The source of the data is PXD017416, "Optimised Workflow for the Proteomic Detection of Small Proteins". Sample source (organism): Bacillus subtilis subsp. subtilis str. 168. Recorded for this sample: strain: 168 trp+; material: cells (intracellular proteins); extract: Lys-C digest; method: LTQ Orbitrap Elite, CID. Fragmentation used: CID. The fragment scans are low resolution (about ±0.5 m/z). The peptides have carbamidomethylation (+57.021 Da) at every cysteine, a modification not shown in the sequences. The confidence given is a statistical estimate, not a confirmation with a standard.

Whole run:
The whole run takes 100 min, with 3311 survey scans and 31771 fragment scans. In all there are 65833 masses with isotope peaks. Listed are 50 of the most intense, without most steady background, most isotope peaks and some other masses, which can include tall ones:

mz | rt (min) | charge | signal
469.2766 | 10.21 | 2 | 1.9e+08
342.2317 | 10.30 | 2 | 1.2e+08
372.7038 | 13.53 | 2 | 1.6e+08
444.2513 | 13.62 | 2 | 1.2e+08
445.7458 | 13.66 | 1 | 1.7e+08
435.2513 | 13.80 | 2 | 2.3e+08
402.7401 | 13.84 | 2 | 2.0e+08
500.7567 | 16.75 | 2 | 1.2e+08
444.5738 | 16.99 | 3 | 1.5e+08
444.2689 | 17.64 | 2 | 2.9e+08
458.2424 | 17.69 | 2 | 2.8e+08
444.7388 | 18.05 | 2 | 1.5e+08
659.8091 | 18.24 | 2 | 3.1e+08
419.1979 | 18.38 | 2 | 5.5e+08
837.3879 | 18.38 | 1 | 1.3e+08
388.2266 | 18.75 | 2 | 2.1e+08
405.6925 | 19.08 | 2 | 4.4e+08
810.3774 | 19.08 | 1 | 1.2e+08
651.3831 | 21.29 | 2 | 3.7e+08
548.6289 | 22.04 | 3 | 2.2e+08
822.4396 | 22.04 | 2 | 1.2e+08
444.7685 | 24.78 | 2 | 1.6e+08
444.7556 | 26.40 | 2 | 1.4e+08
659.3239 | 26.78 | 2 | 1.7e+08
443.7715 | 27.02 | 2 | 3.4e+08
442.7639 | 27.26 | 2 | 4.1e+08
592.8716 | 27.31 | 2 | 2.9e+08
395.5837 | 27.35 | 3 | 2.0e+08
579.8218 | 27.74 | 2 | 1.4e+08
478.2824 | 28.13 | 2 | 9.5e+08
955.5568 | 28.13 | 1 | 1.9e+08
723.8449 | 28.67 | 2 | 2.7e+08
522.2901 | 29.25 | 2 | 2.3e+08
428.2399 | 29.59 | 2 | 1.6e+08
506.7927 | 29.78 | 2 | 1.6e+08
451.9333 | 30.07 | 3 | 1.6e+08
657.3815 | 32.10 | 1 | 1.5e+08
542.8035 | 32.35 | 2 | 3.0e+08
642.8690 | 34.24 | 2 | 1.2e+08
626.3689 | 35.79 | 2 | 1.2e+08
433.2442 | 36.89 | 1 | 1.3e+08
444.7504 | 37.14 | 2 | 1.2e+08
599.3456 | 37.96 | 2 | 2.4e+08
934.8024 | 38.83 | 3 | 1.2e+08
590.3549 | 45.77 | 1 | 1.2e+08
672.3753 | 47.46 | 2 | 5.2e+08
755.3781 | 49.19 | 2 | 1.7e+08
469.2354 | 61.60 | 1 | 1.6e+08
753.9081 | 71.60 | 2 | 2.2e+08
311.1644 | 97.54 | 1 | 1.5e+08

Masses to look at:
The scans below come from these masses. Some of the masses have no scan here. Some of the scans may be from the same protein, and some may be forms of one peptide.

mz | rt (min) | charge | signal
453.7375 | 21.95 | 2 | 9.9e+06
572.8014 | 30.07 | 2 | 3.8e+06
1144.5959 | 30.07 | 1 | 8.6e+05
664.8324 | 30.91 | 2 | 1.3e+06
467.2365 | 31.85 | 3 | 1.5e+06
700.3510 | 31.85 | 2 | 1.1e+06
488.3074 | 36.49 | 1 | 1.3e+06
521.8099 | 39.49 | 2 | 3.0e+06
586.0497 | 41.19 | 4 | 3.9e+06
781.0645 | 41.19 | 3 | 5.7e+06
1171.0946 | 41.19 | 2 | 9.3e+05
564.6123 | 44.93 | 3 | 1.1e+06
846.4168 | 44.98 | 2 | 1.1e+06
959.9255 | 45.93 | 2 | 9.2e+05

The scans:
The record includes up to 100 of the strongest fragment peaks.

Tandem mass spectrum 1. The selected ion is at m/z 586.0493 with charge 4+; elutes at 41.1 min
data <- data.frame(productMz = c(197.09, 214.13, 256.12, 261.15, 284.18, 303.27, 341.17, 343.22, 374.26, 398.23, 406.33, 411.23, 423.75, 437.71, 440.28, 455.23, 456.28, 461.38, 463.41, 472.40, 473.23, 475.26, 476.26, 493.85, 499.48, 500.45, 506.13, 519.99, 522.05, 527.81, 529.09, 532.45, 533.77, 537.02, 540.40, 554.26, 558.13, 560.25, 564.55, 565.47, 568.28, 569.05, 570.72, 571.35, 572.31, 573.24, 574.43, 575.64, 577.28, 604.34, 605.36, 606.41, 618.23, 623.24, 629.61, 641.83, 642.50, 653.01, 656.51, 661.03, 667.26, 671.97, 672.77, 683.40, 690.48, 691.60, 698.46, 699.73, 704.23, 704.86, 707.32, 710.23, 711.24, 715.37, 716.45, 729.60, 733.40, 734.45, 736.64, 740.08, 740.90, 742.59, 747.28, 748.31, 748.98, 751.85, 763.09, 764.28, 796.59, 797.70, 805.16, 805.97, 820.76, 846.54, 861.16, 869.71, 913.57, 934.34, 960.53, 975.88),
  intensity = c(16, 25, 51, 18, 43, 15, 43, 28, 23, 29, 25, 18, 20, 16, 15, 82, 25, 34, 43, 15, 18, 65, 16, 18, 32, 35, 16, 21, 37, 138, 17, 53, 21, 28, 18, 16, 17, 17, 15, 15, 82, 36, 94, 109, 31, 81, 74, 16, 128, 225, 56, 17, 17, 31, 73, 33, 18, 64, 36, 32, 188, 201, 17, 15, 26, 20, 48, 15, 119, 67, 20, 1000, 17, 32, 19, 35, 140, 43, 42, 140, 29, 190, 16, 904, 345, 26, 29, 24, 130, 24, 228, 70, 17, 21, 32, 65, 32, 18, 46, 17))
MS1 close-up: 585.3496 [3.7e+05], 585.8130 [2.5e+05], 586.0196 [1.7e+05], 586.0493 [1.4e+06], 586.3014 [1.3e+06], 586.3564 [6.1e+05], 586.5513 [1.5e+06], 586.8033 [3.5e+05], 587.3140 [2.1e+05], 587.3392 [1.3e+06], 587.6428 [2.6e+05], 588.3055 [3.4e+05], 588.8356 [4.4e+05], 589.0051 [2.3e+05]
ID: VNELDERIGHFANIEETLNK
Estimated confidence: very high, 99%
Source protein: Septum site-determining protein DivIVA (divIVA, P71021)
Interpreted peaks: y18+++ 710.23, b13++ or y19+++ 748.31, b14++ 805.16, y5 604.34, y17+++ 667.26, y6 733.40, b5 571.35, b10-H2O++ 573.24, y4 475.26, y5 M+1 605.36, y8 960.53, y6 M+1 734.45, y6-H2O 715.37, b5 M+1 572.31, b3 343.22, b2 214.13, y3 374.26, y7 846.54, y6-H2O M+1 716.45, y4 M+1 476.26

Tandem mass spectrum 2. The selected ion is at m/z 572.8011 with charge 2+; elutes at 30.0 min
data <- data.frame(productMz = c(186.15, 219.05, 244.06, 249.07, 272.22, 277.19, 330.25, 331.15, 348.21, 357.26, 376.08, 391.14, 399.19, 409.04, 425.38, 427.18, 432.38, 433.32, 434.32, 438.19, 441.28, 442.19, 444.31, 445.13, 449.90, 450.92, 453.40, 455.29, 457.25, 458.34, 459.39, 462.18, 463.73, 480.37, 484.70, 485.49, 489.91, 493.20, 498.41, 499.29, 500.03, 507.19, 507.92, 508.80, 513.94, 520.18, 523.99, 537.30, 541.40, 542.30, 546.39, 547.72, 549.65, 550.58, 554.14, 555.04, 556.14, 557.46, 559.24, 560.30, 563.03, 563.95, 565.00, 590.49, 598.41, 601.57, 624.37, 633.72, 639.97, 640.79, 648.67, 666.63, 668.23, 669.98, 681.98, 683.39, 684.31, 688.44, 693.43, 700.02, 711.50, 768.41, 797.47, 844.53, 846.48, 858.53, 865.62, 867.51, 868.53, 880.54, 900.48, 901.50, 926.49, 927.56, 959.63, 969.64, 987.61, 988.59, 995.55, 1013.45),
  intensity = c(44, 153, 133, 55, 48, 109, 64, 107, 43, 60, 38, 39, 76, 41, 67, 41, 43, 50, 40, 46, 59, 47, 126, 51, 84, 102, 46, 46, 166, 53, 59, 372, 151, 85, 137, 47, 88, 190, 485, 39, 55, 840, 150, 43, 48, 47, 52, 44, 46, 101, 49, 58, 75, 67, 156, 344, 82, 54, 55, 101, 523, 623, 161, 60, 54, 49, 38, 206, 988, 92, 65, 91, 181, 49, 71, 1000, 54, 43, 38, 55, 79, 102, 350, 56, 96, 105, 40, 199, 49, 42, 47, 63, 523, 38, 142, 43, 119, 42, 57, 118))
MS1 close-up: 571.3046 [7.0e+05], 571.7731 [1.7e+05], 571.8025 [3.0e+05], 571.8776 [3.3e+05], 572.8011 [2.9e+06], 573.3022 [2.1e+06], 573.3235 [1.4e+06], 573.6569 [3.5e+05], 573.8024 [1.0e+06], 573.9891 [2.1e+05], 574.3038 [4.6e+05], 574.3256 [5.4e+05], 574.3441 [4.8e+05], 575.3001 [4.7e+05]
ID: NADRIINESL
Estimated confidence: very high, 99%
Source protein: Septum site-determining protein DivIVA (divIVA, P71021)
Interpreted peaks: b6 683.39, prec-H2O++ 563.95, b8 926.49, y4 462.18, b7 797.47, b4 457.25, y2 219.05, b8++ 463.73, y8 959.63, y4-H2O 444.31, b9 1013.45, y3-NH3 331.15, a5 542.30, y8++ 480.37, y3-H2O 330.25, b9-H2O 995.55, y7 844.53, b6 M+1 684.31, b4 M+1 458.34, b2 186.15, y6 688.44, y3 348.21, b8 M+1 927.56

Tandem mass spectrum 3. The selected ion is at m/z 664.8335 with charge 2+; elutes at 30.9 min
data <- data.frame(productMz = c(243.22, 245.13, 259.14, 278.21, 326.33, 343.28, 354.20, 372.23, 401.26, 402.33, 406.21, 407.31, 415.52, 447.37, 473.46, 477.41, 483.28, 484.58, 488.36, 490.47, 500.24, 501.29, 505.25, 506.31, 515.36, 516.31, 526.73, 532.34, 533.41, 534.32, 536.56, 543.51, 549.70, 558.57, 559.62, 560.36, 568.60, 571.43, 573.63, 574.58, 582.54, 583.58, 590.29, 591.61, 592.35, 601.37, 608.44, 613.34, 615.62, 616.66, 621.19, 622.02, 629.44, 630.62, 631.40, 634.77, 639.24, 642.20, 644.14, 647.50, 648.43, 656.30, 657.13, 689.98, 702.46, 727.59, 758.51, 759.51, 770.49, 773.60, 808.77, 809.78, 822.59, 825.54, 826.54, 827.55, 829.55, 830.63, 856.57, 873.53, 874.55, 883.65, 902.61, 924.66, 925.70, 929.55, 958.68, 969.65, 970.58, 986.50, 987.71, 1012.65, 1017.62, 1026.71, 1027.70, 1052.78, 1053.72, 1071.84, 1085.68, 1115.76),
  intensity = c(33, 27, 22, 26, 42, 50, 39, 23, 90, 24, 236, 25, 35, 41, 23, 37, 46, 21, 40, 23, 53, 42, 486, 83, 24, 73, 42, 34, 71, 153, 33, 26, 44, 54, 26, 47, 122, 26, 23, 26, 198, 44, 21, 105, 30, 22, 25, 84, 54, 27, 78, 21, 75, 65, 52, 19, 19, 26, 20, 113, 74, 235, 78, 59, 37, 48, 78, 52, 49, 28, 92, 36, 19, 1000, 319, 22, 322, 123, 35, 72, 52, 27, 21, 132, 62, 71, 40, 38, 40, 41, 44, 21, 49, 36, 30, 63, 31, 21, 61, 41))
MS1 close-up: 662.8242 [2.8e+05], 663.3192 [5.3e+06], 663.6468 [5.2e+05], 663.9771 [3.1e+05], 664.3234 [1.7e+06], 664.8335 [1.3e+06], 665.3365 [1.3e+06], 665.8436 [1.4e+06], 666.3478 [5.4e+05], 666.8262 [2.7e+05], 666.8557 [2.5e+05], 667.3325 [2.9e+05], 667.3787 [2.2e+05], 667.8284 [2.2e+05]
ID: VNELDERIGHF
Estimated confidence: very high, 99%
Source protein: Septum site-determining protein DivIVA (divIVA, P71021)
Interpreted peaks: b10++ 582.54, y6 758.51, y5 629.44, y7 873.53, y7 M+1 874.55, b3 343.28, b3-NH3 326.33, y8 986.50, b9 1026.71, b9 M+1 1027.70, b5 571.43, y4 473.46

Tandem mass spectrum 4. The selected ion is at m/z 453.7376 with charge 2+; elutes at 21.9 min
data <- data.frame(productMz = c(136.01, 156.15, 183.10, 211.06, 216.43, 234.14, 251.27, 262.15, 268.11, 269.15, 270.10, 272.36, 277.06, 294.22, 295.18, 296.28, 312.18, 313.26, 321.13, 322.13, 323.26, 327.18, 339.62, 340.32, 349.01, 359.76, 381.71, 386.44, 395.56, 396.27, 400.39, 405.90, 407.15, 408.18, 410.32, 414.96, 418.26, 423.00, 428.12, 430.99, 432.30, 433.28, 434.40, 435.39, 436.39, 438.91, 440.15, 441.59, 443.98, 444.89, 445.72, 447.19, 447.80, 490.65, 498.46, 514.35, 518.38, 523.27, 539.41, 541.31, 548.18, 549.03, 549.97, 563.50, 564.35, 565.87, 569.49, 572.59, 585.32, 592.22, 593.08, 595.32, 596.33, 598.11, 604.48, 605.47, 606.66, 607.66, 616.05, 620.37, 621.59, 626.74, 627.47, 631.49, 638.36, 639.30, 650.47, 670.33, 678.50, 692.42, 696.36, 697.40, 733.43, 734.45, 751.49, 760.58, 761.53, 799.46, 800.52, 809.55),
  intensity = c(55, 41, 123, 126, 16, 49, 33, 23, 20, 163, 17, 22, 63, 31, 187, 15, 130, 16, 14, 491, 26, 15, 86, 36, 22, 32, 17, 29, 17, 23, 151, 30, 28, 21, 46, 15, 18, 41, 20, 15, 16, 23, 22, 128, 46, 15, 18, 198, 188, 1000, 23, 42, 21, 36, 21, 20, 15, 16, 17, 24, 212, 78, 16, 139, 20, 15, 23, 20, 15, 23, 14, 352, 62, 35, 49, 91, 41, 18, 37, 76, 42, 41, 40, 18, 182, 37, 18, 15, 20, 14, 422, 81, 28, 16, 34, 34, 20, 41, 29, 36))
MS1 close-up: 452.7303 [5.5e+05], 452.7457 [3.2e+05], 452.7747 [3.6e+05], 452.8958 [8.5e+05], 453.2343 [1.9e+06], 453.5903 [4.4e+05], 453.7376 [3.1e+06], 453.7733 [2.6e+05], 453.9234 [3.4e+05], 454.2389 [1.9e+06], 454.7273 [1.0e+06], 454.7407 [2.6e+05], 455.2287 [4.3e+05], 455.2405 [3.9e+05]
ID: PLTPNDIH
Estimated confidence: very high, 99%
Source protein: Septum site-determining protein DivIVA (divIVA, P71021)
Interpreted peaks: prec-H2O++ 444.89, y6 696.36, y5 595.32, b3-NH3 295.18, b6 638.36, y2 269.15, b3 312.18, b2 211.06, a2 183.10, y6 M+1 697.40, b6-H2O 620.37, y5 M+1 596.33, y1 156.15, b6 M+1 639.30, b7 751.49, b3-H2O 294.22, b7-H2O 733.43

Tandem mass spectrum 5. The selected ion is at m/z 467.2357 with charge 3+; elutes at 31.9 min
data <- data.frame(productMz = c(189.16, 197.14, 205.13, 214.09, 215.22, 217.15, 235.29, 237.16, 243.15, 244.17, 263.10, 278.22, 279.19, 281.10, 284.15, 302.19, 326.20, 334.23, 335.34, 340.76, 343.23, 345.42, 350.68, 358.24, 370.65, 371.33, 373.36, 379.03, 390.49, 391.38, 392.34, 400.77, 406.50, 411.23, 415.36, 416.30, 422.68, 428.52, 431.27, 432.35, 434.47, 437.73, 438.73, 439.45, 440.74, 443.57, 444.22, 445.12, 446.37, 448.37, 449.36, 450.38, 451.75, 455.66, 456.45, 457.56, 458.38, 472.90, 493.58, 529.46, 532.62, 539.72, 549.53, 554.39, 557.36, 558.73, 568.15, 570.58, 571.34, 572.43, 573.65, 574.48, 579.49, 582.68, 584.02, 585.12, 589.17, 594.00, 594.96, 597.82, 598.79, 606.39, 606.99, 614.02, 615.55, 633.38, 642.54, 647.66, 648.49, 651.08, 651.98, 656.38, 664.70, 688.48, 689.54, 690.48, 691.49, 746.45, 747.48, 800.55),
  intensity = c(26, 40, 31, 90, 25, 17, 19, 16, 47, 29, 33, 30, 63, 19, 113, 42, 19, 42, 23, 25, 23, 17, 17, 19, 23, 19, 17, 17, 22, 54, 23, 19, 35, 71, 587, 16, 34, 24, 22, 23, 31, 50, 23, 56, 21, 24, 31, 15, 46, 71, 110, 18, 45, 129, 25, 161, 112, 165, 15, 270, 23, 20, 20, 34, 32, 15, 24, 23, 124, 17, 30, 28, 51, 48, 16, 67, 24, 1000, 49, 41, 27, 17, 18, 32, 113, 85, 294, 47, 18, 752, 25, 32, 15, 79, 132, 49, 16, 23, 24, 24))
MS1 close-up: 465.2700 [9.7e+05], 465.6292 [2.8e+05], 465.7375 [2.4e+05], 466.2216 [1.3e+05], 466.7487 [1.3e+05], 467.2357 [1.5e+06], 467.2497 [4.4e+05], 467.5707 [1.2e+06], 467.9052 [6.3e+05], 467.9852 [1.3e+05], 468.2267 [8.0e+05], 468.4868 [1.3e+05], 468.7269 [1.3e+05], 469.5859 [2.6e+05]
Against scan 1, this peptide measures about 941.48 Da lighter. Recurring here: that scan's b2, b3 and b5.
ID: VNELDERIGHFA
Estimated confidence: very high, 99%
Source protein: Septum site-determining protein DivIVA (divIVA, P71021)
Interpreted peaks: y10++ 594.00, y11++ 651.08, y7++ 415.36, y9++ 529.46, y8++ 472.90, b5 571.34, b2 214.09, b3 343.23, y4 431.27, b5 M+1 572.43

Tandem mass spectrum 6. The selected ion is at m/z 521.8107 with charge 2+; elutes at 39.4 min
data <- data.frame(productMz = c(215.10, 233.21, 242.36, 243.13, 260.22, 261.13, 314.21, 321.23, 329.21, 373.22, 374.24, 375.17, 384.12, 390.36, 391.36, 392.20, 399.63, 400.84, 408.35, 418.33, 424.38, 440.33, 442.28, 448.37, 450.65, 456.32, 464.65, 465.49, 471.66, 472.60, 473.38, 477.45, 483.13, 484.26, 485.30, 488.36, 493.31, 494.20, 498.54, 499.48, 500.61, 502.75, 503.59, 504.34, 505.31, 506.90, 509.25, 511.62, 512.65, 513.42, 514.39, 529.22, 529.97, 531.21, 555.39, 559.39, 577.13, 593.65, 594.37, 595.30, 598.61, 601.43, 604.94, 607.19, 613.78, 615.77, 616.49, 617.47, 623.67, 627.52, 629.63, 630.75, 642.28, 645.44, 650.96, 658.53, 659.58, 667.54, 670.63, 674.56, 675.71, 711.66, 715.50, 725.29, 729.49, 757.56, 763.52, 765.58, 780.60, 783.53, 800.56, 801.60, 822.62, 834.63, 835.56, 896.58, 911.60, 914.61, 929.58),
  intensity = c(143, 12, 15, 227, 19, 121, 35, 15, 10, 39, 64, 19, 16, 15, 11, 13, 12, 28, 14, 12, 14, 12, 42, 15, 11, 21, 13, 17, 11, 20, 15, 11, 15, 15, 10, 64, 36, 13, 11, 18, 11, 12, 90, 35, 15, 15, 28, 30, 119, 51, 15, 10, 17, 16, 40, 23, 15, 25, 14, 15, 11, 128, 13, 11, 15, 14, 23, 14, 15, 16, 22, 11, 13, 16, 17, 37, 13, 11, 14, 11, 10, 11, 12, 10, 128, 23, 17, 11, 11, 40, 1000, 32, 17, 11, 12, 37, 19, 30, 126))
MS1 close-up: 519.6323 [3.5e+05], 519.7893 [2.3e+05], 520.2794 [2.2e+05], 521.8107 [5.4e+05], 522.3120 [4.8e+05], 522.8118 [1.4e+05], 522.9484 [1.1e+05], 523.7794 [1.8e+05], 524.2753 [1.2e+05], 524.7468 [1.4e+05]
ID: IEAQLDLLK
Estimated confidence: very high, 99%
Source protein: Septum site-determining protein DivIVA (divIVA, P71021)
Interpreted peaks: y7 800.56, b2 243.13, a2 215.10, y5 601.43, y6 729.49, y8 929.58, prec-H2O++ 512.65, y4 488.36, b4 442.28, b5 555.39, y3 373.22, b8 896.58, b3 314.21, y7 M+1 801.60, y7++ 400.84, y8-H2O++ 456.32

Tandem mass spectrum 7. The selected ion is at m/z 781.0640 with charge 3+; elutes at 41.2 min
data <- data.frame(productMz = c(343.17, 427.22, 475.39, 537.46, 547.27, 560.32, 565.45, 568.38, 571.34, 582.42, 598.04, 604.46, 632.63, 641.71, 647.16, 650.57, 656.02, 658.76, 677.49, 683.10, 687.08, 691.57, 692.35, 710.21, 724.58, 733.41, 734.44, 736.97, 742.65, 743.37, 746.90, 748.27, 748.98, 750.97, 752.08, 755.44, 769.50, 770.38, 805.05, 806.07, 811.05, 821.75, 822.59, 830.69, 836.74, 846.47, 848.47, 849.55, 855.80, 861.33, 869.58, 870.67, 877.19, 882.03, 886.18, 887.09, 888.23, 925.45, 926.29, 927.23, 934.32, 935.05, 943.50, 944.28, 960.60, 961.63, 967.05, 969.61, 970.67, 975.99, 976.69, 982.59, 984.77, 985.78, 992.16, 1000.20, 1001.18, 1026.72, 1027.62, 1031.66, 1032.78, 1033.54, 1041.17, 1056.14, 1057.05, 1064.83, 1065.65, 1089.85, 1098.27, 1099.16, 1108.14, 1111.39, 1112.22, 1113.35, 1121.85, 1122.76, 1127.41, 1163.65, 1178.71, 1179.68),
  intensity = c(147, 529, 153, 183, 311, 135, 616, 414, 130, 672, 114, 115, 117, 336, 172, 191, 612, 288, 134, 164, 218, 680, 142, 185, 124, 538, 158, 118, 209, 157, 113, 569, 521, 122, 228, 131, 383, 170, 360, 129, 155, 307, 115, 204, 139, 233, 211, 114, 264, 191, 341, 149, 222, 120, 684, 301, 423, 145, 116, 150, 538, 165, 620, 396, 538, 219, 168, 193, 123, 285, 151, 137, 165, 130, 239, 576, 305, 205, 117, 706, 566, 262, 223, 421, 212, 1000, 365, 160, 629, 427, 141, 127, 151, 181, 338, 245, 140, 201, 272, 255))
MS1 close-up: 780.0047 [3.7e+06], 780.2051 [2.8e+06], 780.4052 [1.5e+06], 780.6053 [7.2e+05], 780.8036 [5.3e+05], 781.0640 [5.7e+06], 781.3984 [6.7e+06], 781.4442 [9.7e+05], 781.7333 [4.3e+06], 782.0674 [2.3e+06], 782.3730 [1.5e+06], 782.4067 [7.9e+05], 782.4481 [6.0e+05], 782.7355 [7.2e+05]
The same neutral mass as scan 1, in a different charge state and at about the same time. Recurring here: that scan's b3, b5, b14++, y4, y5, y6, y7 and y8.
ID: VNELDERIGHFANIEETLNK
Estimated confidence: very high, 99%
Source protein: Septum site-determining protein DivIVA (divIVA, P71021)
Interpreted peaks: y18++ 1064.83, y9 1031.66, y15++ 886.18, b12++ 691.57, b10++ 582.42, b19++ 1098.27, y16++ 943.50, b11++ 656.02, y17++ 1000.20, y19+++ or b13++ 748.27, y9 M+1 1032.78, y6 733.41, b16++ 934.32, y8 960.60, b14++ 805.05, b15++ 869.58, y19++ 1121.85, y14++ 821.75, y10 1178.71, y10 M+1 1179.68, y7 846.47, b18++ 1041.17, y8 M+1 961.63, y12++ 687.08, b9 1026.72, b10 1163.65, b8 969.61, b17++ 984.77, y6 M+1 734.44, y13++ 743.37, y4 475.39, b3 343.17, b5 571.34, b8 M+1 970.67, b9 M+1 1027.62, y5 604.46

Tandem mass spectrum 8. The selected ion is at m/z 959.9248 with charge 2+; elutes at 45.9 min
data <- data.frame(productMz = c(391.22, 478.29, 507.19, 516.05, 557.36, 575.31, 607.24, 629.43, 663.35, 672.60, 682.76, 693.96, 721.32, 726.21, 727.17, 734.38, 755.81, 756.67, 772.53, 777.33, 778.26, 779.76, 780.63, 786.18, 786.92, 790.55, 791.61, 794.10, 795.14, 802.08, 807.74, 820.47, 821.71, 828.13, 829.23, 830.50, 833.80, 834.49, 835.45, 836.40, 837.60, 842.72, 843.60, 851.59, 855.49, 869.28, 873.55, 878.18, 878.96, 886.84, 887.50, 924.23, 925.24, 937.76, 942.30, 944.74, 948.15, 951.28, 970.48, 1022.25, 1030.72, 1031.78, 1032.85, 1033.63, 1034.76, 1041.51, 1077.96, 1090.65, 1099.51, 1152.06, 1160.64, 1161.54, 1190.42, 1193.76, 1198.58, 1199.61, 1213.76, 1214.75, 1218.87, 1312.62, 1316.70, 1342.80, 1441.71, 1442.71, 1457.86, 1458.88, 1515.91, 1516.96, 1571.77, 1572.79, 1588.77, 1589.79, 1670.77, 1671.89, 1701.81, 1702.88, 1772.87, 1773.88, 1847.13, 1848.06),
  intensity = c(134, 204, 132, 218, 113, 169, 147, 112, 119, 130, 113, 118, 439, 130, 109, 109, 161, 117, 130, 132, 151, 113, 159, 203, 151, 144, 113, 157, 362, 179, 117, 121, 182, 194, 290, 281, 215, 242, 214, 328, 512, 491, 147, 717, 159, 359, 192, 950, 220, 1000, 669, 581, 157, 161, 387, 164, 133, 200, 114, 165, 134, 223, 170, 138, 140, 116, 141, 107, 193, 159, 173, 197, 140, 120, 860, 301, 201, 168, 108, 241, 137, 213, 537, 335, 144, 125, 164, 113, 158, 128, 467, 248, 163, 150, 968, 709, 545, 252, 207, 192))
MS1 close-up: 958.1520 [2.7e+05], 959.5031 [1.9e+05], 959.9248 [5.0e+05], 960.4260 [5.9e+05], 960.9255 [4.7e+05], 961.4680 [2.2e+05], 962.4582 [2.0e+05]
ID: SFRGYDEDEVNEFLAQ
Estimated confidence: very high, 99%
Source protein: Septum site-determining protein DivIVA (divIVA, P71021)
Interpreted peaks: b14 1701.81, b10 1198.58, b14++ 851.59, b14 M+1 1702.88, b15 1772.87, b12 1441.71, b13 1588.77, y6 721.32, b13++ 795.14, b12 M+1 1442.71, b10 M+1 1199.61, b15 M+1 1773.88, b13 M+1 1589.79, b11 1312.62, y4 478.29, prec-H2O++ 951.28, b9 1099.51, b7 855.49, b13-NH3 1571.77, y5 607.24, b3 391.22, b13-NH3 M+1 1572.79, y7 820.47, b8 970.48

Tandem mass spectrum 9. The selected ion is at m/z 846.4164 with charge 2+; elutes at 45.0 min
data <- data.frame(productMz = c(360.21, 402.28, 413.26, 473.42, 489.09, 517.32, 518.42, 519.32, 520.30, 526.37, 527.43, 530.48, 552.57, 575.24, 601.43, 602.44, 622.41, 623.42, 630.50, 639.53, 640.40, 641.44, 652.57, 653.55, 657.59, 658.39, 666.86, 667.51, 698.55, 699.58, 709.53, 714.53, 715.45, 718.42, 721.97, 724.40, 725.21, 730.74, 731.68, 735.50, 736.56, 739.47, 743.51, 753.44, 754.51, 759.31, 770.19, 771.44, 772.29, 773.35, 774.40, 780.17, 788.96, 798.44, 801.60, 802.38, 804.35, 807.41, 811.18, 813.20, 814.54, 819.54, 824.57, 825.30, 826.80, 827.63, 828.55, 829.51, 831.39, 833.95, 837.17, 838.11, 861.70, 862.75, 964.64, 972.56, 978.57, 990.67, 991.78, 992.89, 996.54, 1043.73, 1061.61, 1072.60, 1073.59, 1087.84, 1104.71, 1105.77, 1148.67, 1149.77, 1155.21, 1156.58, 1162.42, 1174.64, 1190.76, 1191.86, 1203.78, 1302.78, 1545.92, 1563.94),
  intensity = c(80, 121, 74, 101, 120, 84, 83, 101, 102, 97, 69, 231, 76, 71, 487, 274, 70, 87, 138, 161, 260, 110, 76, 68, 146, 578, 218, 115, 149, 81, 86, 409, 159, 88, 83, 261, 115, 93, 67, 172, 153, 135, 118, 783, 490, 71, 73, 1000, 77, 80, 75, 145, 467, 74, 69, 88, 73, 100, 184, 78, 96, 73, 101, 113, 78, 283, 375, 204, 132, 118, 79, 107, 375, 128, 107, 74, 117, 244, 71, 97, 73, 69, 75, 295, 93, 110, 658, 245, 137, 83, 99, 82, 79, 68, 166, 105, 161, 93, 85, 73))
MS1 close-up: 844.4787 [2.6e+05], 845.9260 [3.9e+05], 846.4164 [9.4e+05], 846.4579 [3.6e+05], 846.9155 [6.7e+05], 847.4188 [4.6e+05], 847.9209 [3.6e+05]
ID: DEDEVNEFLAQVRK
Estimated confidence: very high, 99%
Source protein: Septum site-determining protein DivIVA (divIVA, P71021)
Interpreted peaks: y9 1104.71, y5 601.43, y13++ 788.96, y6 714.53, y7 861.70, y9 M+1 1105.77, y8 990.67, y4 530.48, y10 1203.78, y6 M+1 715.45, b7 831.39, y7 M+1 862.75, y3 402.28, b4 489.09, b8 978.57, b13 1545.92, b3 360.21, y8-H2O 972.56, y8 M+1 991.78

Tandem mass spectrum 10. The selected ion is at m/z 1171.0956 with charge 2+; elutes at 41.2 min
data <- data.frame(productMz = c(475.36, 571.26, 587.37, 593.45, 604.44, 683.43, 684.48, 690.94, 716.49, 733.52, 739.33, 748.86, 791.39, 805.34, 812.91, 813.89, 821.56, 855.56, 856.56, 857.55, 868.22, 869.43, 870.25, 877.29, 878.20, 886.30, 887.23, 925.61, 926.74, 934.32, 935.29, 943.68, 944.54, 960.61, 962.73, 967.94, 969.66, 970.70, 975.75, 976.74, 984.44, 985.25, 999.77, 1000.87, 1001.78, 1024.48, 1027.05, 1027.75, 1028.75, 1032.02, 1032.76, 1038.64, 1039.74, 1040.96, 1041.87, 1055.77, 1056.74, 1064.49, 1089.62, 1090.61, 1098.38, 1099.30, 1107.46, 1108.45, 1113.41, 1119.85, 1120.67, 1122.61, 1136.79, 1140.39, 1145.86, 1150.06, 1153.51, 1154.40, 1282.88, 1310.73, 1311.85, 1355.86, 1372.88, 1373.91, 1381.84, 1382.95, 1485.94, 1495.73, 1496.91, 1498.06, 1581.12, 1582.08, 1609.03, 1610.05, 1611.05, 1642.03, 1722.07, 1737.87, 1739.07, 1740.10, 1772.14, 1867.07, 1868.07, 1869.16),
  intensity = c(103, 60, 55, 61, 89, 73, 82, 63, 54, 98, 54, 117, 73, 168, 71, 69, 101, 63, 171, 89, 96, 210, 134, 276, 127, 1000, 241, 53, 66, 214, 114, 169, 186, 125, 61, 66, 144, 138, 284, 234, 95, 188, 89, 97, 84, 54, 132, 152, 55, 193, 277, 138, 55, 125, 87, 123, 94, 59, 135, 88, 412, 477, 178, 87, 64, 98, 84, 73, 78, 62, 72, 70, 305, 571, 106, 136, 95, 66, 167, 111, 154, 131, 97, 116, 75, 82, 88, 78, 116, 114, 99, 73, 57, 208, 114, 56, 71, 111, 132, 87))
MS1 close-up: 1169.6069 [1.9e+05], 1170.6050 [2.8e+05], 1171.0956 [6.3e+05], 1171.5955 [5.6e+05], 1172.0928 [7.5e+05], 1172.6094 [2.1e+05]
Same neutral mass as scan 7, in a different charge state and at about the same time. The peaks in common include scan 7's b8, b19++, y4, y5, y6, y8, y14++ and y15++.
ID: VNELDERIGHFANIEETLNK
Estimated confidence: very high, 99%
Source protein: Septum site-determining protein DivIVA (divIVA, P71021)
Interpreted peaks: y15++ 886.30, b19++ 1098.38, b15 1737.87, b7 856.56, y16++ or y8-NH3 943.68, y12 1372.88, b12 1381.84, b8 969.66, b11 1310.73, b12 M+1 1382.95, y8 960.61, b13 1495.73, b14 1609.03, b14 M+1 1610.05, b16 1867.07, y12 M+1 1373.91, y4 475.36, y14++ 821.56, y6 733.52, y13 1485.94, b11 M+1 1311.85, y5 604.44, b7 M+1 857.55, b13 M+1 1496.91, b6-NH3 683.43, y14 1642.03, y12-NH3 1355.86, b5 571.26, y5-NH3 587.37, y6-NH3 716.49

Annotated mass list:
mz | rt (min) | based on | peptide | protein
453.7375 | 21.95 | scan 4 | PLTPNDIH | divIVA
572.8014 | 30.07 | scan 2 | NADRIINESL | divIVA
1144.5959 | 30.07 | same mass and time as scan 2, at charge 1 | NADRIINESL | divIVA
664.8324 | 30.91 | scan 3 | VNELDERIGHF | divIVA
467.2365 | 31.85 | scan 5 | VNELDERIGHFA | divIVA
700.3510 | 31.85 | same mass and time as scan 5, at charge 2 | VNELDERIGHFA | divIVA
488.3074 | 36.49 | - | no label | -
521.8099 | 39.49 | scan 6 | IEAQLDLLK | divIVA
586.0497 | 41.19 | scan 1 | VNELDERIGHFANIEETLNK | divIVA
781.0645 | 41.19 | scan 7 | VNELDERIGHFANIEETLNK | divIVA
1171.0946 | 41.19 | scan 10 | VNELDERIGHFANIEETLNK | divIVA
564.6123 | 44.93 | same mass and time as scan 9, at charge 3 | DEDEVNEFLAQVRK | divIVA
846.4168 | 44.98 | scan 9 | DEDEVNEFLAQVRK | divIVA
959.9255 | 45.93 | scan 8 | SFRGYDEDEVNEFLAQ | divIVA

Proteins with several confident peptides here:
- Scans 1, 2, 3, 4, 5, 6, 7, 8, 9 and 10: 8 peptides of Septum site-determining protein DivIVA (divIVA, P71021). These scans cover residues 2-9, 16-34, 50-69, 99-108 and 136-144 of its 164 residues.